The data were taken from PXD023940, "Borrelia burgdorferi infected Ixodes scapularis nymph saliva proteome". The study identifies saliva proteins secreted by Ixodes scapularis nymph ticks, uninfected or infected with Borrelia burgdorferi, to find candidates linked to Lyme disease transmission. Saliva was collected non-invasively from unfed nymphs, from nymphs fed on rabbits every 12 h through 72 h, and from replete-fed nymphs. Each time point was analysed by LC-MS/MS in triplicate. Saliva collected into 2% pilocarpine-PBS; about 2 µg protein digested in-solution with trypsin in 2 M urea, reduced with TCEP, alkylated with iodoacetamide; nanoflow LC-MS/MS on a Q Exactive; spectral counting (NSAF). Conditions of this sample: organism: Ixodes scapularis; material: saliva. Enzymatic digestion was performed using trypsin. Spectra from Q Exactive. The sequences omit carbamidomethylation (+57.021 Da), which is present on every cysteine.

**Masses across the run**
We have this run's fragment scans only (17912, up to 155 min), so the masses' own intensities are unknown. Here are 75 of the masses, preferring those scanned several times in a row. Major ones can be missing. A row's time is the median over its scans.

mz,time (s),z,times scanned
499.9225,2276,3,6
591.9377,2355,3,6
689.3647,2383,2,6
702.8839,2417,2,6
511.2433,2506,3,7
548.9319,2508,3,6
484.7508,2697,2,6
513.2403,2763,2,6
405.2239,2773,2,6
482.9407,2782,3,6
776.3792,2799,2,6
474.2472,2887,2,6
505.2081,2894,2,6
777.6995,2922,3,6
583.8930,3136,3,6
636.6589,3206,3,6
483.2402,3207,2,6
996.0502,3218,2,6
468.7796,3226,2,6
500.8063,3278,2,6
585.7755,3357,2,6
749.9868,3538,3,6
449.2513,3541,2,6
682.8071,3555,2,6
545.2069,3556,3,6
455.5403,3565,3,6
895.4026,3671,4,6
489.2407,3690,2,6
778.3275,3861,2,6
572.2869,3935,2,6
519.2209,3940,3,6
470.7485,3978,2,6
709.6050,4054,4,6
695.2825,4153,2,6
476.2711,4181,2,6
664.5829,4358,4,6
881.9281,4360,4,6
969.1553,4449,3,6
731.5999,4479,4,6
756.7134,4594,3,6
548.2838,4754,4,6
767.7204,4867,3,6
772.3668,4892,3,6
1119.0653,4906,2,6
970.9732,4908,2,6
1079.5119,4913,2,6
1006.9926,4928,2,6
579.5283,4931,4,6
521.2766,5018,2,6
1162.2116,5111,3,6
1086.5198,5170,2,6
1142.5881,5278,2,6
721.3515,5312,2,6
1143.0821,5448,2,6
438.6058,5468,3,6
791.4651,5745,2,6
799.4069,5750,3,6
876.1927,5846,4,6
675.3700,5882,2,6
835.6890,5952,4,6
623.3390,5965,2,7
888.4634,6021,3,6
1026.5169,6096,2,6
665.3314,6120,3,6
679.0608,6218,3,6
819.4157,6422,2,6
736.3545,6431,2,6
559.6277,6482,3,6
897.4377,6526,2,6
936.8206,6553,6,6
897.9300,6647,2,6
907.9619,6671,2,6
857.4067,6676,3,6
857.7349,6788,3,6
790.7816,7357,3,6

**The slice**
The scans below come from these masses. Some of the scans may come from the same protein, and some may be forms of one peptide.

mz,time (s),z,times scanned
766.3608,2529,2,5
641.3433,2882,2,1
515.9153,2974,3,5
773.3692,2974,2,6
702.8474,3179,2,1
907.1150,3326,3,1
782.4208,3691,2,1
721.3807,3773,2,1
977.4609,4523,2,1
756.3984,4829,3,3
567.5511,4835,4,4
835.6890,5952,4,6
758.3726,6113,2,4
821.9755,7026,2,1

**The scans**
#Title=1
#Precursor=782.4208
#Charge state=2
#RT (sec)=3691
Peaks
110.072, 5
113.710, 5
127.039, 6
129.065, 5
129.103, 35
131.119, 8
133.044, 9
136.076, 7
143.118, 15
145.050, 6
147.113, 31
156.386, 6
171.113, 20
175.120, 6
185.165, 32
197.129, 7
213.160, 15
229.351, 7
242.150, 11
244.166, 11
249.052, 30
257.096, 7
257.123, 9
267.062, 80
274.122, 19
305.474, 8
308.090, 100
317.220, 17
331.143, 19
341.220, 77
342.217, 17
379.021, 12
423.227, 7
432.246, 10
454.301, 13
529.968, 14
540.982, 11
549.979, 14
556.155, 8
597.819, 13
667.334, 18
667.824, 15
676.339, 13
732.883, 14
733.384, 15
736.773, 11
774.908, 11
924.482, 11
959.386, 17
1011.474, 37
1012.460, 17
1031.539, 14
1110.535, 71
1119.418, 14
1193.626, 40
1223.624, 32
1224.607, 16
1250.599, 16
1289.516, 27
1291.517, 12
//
Match: VLQIVESKEDFEK (99%)
Explained peaks: 129.10 = y(1)-H2O+, 147.11 = y(1)+, 185.17 = a(2)+, 213.16 = b(2)+, 341.22 = b(3)+, 423.23 = y(3)+, 454.30 = b(4)+, 667.33 = y(11)-H2O++, 667.82 = y(11)-NH3++, 676.34 = y(11)++, 732.88 = y(12)++, 733.38 = y(12)++ 13C, 1011.47 = y(8)+, 1110.54 = y(9)+, 1223.62 = y(10)+

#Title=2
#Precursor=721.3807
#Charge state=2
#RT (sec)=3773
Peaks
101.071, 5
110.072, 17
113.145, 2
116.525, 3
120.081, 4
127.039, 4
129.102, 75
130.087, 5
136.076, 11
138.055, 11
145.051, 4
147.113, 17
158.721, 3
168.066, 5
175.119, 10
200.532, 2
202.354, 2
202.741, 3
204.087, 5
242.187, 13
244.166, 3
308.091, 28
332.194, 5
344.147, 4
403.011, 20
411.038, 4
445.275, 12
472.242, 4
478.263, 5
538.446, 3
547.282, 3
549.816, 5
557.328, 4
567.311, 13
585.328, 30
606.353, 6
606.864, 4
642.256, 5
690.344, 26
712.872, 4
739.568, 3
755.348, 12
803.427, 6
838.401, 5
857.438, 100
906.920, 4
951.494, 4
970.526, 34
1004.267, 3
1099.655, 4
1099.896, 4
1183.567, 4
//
Match: DDLKLPEGELGQK (99%)
Explained peaks: 101.07 = immonium Q, 129.10 = y(1)-H2O+, 130.09 = y(1)-NH3+, 147.11 = y(1)+, 242.19 = int. LK, 332.19 = y(3)+, 344.15 = b(3)+, 445.28 = y(4)+, 472.24 = b(4)+, 547.28 = b(10)-NH3++, 549.82 = y(10)++, 557.33 = a(5)+, 567.31 = b(5)-H2O+, 585.33 = b(5)+, 606.35 = y(11)++, 712.87 = p-NH3++, 857.44 = y(8)+, 970.53 = y(9)+

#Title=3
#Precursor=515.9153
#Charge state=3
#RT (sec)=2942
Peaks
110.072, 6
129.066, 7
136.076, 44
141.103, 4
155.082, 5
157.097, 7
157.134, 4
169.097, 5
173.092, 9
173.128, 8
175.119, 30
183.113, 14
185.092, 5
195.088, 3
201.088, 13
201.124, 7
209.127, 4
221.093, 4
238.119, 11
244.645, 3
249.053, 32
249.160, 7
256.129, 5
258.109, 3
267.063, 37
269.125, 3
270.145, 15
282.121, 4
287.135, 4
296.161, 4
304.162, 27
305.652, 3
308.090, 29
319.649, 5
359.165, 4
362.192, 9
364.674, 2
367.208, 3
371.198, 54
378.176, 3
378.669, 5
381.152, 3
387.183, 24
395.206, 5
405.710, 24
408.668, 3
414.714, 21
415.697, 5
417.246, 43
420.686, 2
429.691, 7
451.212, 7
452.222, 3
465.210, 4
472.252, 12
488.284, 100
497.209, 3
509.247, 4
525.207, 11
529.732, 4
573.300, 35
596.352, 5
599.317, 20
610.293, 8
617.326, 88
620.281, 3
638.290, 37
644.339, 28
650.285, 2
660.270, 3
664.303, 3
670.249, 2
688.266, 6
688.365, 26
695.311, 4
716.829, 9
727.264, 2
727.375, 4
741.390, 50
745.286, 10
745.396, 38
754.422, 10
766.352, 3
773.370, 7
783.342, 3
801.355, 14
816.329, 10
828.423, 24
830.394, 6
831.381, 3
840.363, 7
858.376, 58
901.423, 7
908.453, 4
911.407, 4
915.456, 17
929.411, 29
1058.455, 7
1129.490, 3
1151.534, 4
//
Match: IGSHGGEYGAEALER (99%)
Explained peaks: 110.07 = immonium H, 129.07 = int. GA, 136.08 = immonium Y, 173.09 = int. AE-CO, 175.12 = y(1)+, 195.09 = int. HG, 201.09 = int. AE, 209.13 = y(3)++, 221.09 = int. YG, 244.65 = y(4)++, 258.11 = int. GAE, 282.12 = int. GSH, 287.14 = y(2)-NH3+, 304.16 = y(2)+, 319.65 = b(7)++, 367.21 = a(4)+, 381.15 = int. HGGE, 395.21 = b(4)+, 417.25 = y(3)+, 420.69 = b(9)-H2O++, 429.69 = b(9)++, 452.22 = b(5)+, 465.21 = b(10)++, 488.28 = y(4)+, 509.25 = b(6)+, 529.73 = b(11)++, 599.32 = y(5)-H2O+, 610.29 = a(7)+, 617.33 = y(5)+, 620.28 = b(7)-H2O+, 638.29 = b(7)+, 688.37 = y(6)+, 716.83 = y(14)++, 727.38 = y(7)-H2O+, 773.37 = p++, 783.34 = b(8)-H2O+, 801.36 = b(8)+, 840.36 = b(9)-H2O+, 858.38 = b(9)+, 901.42 = a(10)+, 908.45 = y(8)+, 911.41 = b(10)-H2O+, 929.41 = b(10)+, 1058.46 = b(11)+, 1129.49 = b(12)+, 1151.53 = y(11)+

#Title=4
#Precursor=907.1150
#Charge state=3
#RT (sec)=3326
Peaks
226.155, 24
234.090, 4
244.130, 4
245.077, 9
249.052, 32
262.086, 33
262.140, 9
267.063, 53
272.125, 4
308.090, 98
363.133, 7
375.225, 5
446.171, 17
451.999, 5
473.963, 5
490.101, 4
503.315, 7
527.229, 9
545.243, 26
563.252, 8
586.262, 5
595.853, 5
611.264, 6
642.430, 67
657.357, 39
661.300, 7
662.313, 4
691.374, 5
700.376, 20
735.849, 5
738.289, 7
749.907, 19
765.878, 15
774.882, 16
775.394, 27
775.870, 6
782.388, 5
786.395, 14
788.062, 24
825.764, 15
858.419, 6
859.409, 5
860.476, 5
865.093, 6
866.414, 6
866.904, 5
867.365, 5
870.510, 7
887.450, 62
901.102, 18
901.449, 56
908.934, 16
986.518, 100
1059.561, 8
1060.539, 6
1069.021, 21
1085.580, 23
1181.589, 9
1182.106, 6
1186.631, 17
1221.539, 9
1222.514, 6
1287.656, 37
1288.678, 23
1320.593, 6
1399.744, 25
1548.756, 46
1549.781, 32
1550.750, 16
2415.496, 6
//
Match: unidentified

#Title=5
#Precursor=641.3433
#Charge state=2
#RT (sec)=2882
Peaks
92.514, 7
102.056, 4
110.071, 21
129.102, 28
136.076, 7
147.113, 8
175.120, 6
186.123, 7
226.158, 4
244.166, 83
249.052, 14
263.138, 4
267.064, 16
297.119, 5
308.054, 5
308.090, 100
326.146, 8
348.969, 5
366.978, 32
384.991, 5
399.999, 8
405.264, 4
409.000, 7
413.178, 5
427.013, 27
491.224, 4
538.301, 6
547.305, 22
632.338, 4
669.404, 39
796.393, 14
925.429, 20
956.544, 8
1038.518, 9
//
Match: STHSQVGVEIPK (99%)
Explained peaks: 102.06 = immonium E, 110.07 = immonium H, 129.10 = y(1)-H2O+, 147.11 = y(1)+, 244.17 = y(2)+, 326.15 = b(3)+, 413.18 = b(4)+, 538.30 = y(10)-H2O++, 547.31 = y(10)++, 632.34 = p-H2O++, 796.39 = b(8)+, 925.43 = b(9)+, 956.54 = y(9)+, 1038.52 = b(10)+

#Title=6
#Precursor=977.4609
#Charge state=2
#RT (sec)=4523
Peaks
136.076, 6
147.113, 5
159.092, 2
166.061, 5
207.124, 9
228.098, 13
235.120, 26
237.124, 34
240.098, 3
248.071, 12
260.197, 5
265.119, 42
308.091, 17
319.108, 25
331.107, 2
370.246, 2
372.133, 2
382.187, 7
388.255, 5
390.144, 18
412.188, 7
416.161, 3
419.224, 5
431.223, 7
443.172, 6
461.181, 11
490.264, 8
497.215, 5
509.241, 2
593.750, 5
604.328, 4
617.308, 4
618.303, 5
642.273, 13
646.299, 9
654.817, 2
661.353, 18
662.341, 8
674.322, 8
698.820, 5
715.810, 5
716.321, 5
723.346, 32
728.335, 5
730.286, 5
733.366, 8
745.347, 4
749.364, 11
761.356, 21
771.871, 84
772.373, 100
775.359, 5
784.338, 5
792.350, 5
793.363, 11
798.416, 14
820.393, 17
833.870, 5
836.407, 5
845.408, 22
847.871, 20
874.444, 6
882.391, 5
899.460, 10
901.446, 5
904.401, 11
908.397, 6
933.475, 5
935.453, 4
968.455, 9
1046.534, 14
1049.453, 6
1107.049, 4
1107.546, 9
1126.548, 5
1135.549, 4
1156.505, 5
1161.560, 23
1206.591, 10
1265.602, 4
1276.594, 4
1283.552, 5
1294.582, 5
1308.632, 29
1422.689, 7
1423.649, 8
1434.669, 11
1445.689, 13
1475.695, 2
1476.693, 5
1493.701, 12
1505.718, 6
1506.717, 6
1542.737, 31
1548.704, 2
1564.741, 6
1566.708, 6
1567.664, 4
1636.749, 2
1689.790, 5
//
Match: TYFPHFDFTHGSEQIK (99%)
Explained peaks: 136.08 = immonium Y, 147.11 = y(1)+, 207.12 = int. PH-CO, 235.12 = int. PH, 237.12 = a(2)+, 260.20 = y(2)+, 265.12 = b(2)+, 370.25 = y(3)-H2O+, 382.19 = int. FPH, 388.26 = y(3)+, 412.19 = b(3)+, 497.22 = int. PHFD, 509.24 = b(4)+, 604.33 = y(5)+, 618.30 = a(5)+, 646.30 = b(5)+, 654.82 = y(11)++, 661.35 = y(6)+, 723.35 = y(12)++, 771.87 = y(13)++, 772.37 = y(13)++ 13C, 775.36 = b(6)-H2O+, 793.36 = b(6)+, 798.42 = y(7)+, 836.41 = y(14)-H2O++, 845.41 = y(14)++, 847.87 = b(14)++, 899.46 = y(8)+, 904.40 = b(15)++, 908.40 = b(7)+, 968.46 = p-H2O++, 1046.53 = y(9)+, 1156.51 = b(9)+, 1161.56 = y(10)+, 1308.63 = y(11)+, 1445.69 = y(12)+, 1542.74 = y(13)+, 1689.79 = y(14)+

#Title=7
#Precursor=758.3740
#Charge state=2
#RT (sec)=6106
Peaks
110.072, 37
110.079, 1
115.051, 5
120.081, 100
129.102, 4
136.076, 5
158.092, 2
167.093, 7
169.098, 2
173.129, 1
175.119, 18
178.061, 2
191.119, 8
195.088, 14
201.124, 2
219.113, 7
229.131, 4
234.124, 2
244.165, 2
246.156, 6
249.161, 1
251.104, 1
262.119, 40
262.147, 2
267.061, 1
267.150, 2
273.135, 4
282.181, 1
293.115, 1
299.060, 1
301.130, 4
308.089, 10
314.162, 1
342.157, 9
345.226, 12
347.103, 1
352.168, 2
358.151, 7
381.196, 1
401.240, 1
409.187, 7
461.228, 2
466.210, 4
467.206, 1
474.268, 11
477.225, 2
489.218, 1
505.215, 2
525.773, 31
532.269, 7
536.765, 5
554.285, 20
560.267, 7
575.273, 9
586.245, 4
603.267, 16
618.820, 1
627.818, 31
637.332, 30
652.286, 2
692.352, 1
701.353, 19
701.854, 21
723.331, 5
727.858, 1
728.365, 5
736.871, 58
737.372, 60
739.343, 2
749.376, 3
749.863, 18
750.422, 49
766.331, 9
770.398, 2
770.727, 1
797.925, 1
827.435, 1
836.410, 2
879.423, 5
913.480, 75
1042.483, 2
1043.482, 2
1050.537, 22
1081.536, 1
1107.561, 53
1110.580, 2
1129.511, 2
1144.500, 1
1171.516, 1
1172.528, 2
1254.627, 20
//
Match: no peptide assigned

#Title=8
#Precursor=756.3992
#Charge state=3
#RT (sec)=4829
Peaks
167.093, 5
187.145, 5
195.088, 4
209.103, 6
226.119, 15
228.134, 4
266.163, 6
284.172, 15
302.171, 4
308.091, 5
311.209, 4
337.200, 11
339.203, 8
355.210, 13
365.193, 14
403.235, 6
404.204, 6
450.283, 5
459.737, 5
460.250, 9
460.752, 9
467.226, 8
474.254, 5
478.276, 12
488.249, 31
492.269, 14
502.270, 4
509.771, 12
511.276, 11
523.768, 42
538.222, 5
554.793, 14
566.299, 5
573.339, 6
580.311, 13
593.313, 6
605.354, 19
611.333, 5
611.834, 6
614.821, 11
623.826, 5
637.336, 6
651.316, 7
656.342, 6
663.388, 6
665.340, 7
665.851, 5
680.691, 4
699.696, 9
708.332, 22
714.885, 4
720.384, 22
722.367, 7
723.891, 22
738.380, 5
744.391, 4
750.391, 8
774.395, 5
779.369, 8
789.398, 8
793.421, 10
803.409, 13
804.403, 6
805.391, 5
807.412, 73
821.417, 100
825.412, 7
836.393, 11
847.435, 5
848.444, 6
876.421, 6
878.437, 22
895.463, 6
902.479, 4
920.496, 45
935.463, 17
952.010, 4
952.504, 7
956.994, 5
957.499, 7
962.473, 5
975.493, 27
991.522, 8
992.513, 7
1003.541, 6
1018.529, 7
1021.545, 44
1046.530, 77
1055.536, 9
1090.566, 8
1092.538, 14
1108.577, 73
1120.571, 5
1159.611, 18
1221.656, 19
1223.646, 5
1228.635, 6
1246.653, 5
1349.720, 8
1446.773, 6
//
Match: AVGHLDDLPGALSTLSDLHAHK (99%)
Explained peaks: 167.09 = int. GH-CO, 195.09 = int. GH, 209.10 = int. HA, 226.12 = int. PGA, 228.13 = b(3)+, 266.16 = y(2)-H2O+, 284.17 = y(2)+, 302.17 = int. LST, 337.20 = y(3)-H2O+, 339.20 = int. LPGA, 355.21 = y(3)+, 365.19 = b(4)+, 450.28 = a(5)+, 459.74 = b(9)++, 460.75 = y(8)++, 478.28 = b(5)+, 488.25 = b(10)++, 492.27 = y(4)+, 502.27 = y(9)-H2O++, 511.28 = y(9)++, 523.77 = b(11)++, 554.79 = y(10)++, 580.31 = b(12)++, 605.35 = y(5)+, 611.33 = y(11)++, 611.83 = y(11)++ 13C, 614.82 = b(13)-H2O++, 623.83 = b(13)++, 665.34 = b(14)-H2O++, 680.69 = y(19)+++, 699.70 = y(20)+++, 708.33 = b(7)+, 714.89 = y(14)-H2O++, 720.38 = y(6)+, 723.89 = y(14)++, 750.39 = p-H2O+++, 789.40 = y(7)-H2O+, 793.42 = a(8)+, 803.41 = b(8)-H2O+, 807.41 = y(7)+, 821.42 = b(8)+, 895.46 = y(17)++, 902.48 = y(8)-H2O+, 920.50 = y(8)+, 952.01 = y(18)++, 952.50 = y(18)++ 13C, 956.99 = b(19)++, 957.50 = b(19)++ 13C, 975.49 = b(10)+, 992.51 = b(20)++, 1003.54 = y(9)-H2O+, 1018.53 = a(11)+, 1021.55 = y(9)+, 1046.53 = b(11)+, 1090.57 = y(10)-H2O+, 1108.58 = y(10)+, 1159.61 = b(12)+, 1221.66 = y(11)+, 1228.64 = b(13)-H2O+, 1246.65 = b(13)+, 1349.72 = y(13)+, 1446.77 = y(14)+

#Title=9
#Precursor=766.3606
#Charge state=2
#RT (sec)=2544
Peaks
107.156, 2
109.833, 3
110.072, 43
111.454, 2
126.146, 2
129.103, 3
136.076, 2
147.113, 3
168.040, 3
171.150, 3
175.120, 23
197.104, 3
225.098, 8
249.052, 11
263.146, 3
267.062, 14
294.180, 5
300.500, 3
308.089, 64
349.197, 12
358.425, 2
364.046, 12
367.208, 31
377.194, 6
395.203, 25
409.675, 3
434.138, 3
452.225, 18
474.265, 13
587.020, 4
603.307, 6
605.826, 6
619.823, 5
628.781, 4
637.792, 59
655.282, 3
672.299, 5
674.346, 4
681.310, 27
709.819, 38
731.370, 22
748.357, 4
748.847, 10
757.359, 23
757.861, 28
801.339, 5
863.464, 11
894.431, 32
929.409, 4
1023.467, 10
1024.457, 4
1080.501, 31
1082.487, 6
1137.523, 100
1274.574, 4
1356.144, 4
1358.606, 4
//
Match: IGSHGGEYGAEAVER (99%)
Explained peaks: 110.07 = immonium H, 136.08 = immonium Y, 175.12 = y(1)+, 197.10 = int. SH-CO, 225.10 = int. SH, 367.21 = a(4)+, 377.19 = b(4)-H2O+, 395.20 = b(4)+, 452.23 = b(5)+, 474.27 = y(4)+, 603.31 = y(5)+, 628.78 = y(12)-H2O++, 637.79 = y(12)++, 672.30 = y(13)-H2O++, 674.35 = y(6)+, 681.31 = y(13)++, 709.82 = y(14)++, 731.37 = y(7)+, 757.36 = p-H2O++, 757.86 = p-NH3++, 801.34 = b(8)+, 894.43 = y(8)+, 929.41 = b(10)+, 1023.47 = y(9)+, 1080.50 = y(10)+, 1137.52 = y(11)+, 1274.57 = y(12)+

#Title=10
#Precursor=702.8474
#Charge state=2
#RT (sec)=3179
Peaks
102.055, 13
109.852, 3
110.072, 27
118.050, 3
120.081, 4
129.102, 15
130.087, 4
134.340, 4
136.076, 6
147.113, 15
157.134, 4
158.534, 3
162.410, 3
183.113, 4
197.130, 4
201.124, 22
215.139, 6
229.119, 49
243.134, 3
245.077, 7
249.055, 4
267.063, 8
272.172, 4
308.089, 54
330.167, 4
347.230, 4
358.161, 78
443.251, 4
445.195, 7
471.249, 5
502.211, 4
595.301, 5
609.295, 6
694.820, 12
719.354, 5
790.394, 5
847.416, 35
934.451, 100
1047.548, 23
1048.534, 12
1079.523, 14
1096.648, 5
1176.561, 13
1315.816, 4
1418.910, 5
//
Match: LDEISGANEESIK (99%)
Explained peaks: 102.06 = immonium E, 129.10 = y(1)-H2O+, 130.09 = y(1)-NH3+, 147.11 = y(1)+, 201.12 = a(2)+, 215.14 = int. EI-CO, 229.12 = b(2)+, 243.13 = int. EI, 245.08 = int. DE, 330.17 = a(3)+, 347.23 = y(3)+, 358.16 = b(3)+, 443.25 = a(4)+, 445.20 = int. DEIS, 471.25 = b(4)+, 719.35 = y(6)+, 790.39 = y(7)+, 847.42 = y(8)+, 934.45 = y(9)+

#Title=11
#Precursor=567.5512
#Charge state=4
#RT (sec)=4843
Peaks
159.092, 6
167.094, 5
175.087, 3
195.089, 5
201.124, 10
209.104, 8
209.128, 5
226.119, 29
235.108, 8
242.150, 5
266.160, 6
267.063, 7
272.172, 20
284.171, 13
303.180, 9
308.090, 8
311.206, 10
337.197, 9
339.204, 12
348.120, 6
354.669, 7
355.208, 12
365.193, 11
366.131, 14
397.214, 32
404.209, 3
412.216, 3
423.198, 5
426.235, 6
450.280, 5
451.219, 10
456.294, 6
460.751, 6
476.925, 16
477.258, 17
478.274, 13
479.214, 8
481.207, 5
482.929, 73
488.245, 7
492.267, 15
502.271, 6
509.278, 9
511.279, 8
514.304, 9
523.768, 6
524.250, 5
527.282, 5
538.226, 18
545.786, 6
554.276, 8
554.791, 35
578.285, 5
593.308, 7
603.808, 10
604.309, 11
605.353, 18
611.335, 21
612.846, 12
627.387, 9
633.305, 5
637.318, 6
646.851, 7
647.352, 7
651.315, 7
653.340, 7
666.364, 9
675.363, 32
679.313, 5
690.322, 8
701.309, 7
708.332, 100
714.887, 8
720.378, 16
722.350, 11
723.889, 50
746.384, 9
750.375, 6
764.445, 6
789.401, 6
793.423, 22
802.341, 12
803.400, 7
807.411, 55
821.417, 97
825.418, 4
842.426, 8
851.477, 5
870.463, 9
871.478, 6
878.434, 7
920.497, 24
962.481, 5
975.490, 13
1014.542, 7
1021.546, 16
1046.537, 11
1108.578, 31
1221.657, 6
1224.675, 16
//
Same neutral mass as scan 8, in a different charge state and at about the same time. The peaks in common include scan 8's y(8)++, y(9)+, y(9)++, y(10)+, y(10)++, y(11)+, y(11)++ and y(14)++.
Match: AVGHLDDLPGALSTLSDLHAHK (99%)
Explained peaks: 167.09 = int. GH-CO, 195.09 = int. GH, 201.12 = int. LS, 209.10 = int. HA, 226.12 = int. PGA, 242.15 = int. GAL, 266.16 = y(2)-H2O+, 284.17 = y(2)+, 303.18 = y(5)++, 337.20 = y(3)-H2O+, 339.20 = int. LPGA, 354.67 = b(7)++, 355.21 = y(3)+, 365.19 = b(4)+, 404.21 = y(7)++, 423.20 = int. GHLD, 426.24 = int. PGALS, 450.28 = a(5)+, 460.75 = y(8)++, 478.27 = b(5)+, 481.21 = int. HLDD, 482.93 = y(14)+++, 488.25 = b(10)++, 492.27 = y(4)+, 502.27 = y(9)-H2O++, 511.28 = y(9)++, 523.77 = b(11)++, 527.28 = int. PGALST, 545.79 = y(10)-H2O++, 554.79 = y(10)++, 593.31 = b(6)+, 605.35 = y(5)+, 611.34 = y(11)++, 646.85 = y(12)++, 647.35 = y(12)++ 13C, 666.36 = y(13)-H2O++, 675.36 = y(13)++, 690.32 = b(7)-H2O+, 708.33 = b(7)+, 714.89 = y(14)-H2O++, 720.38 = y(6)+, 723.89 = y(14)++, 789.40 = y(7)-H2O+, 793.42 = a(8)+, 803.40 = b(8)-H2O+, 807.41 = y(7)+, 821.42 = b(8)+, 920.50 = y(8)+, 975.49 = b(10)+, 1021.55 = y(9)+, 1046.54 = b(11)+, 1108.58 = y(10)+, 1221.66 = y(11)+

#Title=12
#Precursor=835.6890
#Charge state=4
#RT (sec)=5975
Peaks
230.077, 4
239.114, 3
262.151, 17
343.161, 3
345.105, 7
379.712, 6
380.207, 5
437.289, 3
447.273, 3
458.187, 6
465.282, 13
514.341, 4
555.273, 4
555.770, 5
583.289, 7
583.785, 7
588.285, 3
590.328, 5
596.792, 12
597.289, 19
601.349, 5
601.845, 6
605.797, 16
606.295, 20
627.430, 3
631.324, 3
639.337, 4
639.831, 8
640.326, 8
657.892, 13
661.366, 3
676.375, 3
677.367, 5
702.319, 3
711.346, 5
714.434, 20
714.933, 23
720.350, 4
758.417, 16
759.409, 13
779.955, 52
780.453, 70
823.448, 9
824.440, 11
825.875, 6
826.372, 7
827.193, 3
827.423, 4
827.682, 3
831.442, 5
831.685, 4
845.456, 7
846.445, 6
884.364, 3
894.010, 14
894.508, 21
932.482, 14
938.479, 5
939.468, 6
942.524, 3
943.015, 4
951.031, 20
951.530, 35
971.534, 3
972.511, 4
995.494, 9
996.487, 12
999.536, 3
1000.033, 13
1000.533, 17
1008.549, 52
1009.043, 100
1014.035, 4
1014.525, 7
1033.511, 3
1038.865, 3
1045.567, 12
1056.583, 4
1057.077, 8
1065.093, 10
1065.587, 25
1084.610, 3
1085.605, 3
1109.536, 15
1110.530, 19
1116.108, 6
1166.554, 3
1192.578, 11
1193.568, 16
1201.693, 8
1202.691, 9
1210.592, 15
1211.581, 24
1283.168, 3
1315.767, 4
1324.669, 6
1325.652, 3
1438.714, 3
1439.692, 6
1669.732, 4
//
Match: SGKGLGATFILRNTIEGQGVEICFELYNPR (60%)
Explained peaks: 597.29 = y(9)-H2O++, 601.35 = b(12)++, 606.30 = y(9)++, 711.35 = y(11)-H2O++, 720.35 = y(11)++, 831.44 = p-NH3++++, 938.48 = y(7)+, 951.03 = b(19)++, 951.53 = b(19)++ 13C, 1000.53 = b(20)++, 1193.57 = y(9)-H2O+, 1201.69 = b(12)+, 1202.69 = b(12)+ 13C, 1211.58 = y(9)+, 1315.77 = b(13)+, 1325.65 = y(22)-H2O++, 1439.69 = y(11)+

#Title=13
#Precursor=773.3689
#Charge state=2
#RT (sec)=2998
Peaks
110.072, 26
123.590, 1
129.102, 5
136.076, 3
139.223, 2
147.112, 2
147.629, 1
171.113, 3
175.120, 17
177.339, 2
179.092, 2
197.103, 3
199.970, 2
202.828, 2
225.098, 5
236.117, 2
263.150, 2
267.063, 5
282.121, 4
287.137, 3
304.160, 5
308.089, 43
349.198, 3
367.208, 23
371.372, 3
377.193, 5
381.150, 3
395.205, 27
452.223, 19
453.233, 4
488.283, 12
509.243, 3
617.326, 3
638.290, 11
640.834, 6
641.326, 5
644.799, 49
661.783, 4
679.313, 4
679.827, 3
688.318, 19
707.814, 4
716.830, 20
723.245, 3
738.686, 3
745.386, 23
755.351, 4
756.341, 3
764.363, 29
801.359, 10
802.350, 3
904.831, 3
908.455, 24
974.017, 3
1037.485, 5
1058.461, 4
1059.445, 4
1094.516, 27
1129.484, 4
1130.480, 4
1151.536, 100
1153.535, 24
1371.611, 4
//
The same neutral mass as scan 3, at another charge. Shared peaks include that scan's b(12)+, y(1)+, y(2)+, y(4)+, y(5)+, y(8)+, y(11)+ and y(14)++.
Match: IGSHGGEYGAEALER (99%)
Explained peaks: 110.07 = immonium H, 136.08 = immonium Y, 171.11 = b(2)+, 175.12 = y(1)+, 197.10 = int. SH-CO, 225.10 = int. SH, 282.12 = int. GSH, 287.14 = y(2)-NH3+, 304.16 = y(2)+, 367.21 = a(4)+, 377.19 = b(4)-H2O+, 381.15 = int. HGGE, 395.21 = b(4)+, 452.22 = b(5)+, 488.28 = y(4)+, 509.24 = b(6)+, 617.33 = y(5)+, 638.29 = b(7)+, 644.80 = y(12)++, 679.31 = y(13)-H2O++, 688.32 = y(13)++, 707.81 = y(14)-H2O++, 716.83 = y(14)++, 745.39 = y(7)+, 764.36 = p-H2O++, 801.36 = b(8)+, 908.46 = y(8)+, 1037.49 = y(9)+, 1058.46 = b(11)+, 1094.52 = y(10)+, 1129.48 = b(12)+, 1130.48 = b(12)+ 13C, 1151.54 = y(11)+, 1371.61 = b(14)+

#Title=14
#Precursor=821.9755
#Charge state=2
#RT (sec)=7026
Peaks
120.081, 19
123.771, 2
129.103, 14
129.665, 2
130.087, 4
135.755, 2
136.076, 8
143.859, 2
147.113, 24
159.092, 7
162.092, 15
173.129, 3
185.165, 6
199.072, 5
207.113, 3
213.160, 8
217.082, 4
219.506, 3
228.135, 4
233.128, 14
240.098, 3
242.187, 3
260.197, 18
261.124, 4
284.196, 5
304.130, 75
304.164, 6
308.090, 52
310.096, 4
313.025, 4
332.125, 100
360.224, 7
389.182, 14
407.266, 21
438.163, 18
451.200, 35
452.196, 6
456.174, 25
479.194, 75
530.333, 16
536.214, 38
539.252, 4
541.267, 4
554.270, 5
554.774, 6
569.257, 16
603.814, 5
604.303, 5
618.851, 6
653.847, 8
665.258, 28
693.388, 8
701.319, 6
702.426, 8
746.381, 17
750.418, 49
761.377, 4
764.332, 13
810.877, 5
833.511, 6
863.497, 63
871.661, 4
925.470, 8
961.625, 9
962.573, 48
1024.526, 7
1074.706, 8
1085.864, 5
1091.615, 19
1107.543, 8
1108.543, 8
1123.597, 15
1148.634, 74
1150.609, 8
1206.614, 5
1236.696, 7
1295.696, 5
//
Match: [Gln->pyro-Glu]-QQSEILKDVVIFLK (99%)
Explained peaks: 120.08 = immonium F, 129.10 = y(1)-H2O+, 130.09 = y(1)-NH3+, 147.11 = y(1)+, 240.10 = b(2)+, 242.19 = y(2)-H2O+, 260.20 = y(2)+, 407.27 = y(3)+, 438.16 = b(4)-H2O+, 456.17 = b(4)+, 541.27 = a(5)+, 569.26 = b(5)+, 618.85 = b(11)++, 702.43 = y(12)++, 833.51 = y(7)+, 925.47 = b(8)+, 961.63 = y(8)+, 1024.53 = b(9)+, 1074.71 = y(9)+, 1123.60 = b(10)+, 1236.70 = b(11)+

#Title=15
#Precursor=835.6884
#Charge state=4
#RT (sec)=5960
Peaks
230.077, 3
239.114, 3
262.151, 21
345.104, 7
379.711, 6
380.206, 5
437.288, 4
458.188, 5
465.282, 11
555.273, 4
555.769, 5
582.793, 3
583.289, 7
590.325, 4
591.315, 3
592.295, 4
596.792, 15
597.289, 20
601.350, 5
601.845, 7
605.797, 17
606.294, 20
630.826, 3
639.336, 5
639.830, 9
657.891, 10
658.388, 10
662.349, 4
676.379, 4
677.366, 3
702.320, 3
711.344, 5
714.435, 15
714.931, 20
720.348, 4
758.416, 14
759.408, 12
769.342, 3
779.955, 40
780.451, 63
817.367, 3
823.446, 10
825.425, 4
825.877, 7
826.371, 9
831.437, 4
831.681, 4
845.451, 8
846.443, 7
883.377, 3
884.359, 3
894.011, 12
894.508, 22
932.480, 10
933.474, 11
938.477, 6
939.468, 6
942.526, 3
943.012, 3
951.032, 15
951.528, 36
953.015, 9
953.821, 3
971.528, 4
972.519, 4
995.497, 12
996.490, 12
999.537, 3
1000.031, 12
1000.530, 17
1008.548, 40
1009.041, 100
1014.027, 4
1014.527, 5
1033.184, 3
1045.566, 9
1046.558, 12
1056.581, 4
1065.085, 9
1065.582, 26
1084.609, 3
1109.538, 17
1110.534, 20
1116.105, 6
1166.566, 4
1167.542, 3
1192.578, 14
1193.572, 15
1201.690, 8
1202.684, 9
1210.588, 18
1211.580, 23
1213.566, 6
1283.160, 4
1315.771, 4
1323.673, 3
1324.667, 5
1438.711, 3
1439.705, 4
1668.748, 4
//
Match: SGKGLGATFILRNTIEGQGVEICFELYNPR (60%)
Explained peaks: 597.29 = y(9)-H2O++, 601.35 = b(12)++, 606.29 = y(9)++, 658.39 = b(13)++, 662.35 = y(5)+, 711.34 = y(11)-H2O++, 720.35 = y(11)++, 831.44 = p-NH3++++, 831.68 = p-NH3++++ 13C, 938.48 = y(7)+, 951.03 = b(19)++, 1000.53 = b(20)++, 1065.09 = b(21)++, 1193.57 = y(9)-H2O+, 1201.69 = b(12)+, 1202.68 = b(12)+ 13C, 1211.58 = y(9)+, 1315.77 = b(13)+, 1439.71 = y(11)+

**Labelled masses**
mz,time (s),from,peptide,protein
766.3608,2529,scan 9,IGSHGGEYGAEAVER,Hemoglobin subunit alpha-1/2 (P01948) (or a close relative)
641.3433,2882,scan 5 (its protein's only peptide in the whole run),STHSQVGVEIPK,Putative two thyropin protein (A0A4D5RB06) (rests on one peptide)
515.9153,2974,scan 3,IGSHGGEYGAEALER,a variant or close relative of Hemoglobin subunit alpha-1/2 (P01948)
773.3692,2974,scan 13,IGSHGGEYGAEALER,a variant or close relative of Hemoglobin subunit alpha-1/2 (P01948)
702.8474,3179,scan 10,LDEISGANEESIK,Putative thioredoxin (A0A4D5S2J5)
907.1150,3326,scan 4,unassigned,-
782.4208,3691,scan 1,VLQIVESKEDFEK,Putative thioredoxin (A0A4D5S2J5)
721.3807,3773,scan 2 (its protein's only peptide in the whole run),DDLKLPEGELGQK,Eukaryotic translation initiation factor 5A (Q4PM51) (rests on one peptide)
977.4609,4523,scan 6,TYFPHFDFTHGSEQIK,Hemoglobin subunit alpha-1/2 (P01948) (or a close relative)
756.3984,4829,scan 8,AVGHLDDLPGALSTLSDLHAHK,Hemoglobin subunit alpha-1/2 (P01948) (or a close relative)
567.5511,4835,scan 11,AVGHLDDLPGALSTLSDLHAHK,Hemoglobin subunit alpha-1/2 (P01948) (or a close relative)
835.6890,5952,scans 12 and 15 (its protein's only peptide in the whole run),SGKGLGATFILRNTIEGQGVEICFELYNPR (uncertain),"MRPL19, if the peptide is right (rests on one peptide)"
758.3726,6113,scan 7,unassigned,-
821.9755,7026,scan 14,[Gln->pyro-Glu]-QQSEILKDVVIFLK,Putative thioredoxin (A0A4D5S2J5)

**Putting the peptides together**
- Scans 1, 10 and 14: 3 peptides of Putative thioredoxin (A0A4D5S2J5). These scans cover residues 27-39, 70-83 and 113-125 of its 132 residues.
- Scans 3, 6, 8, 9, 11 and 13: 4 peptides of Hemoglobin subunit alpha-1/2 (P01948, Oryctolagus cuniculus) or of its close relatives.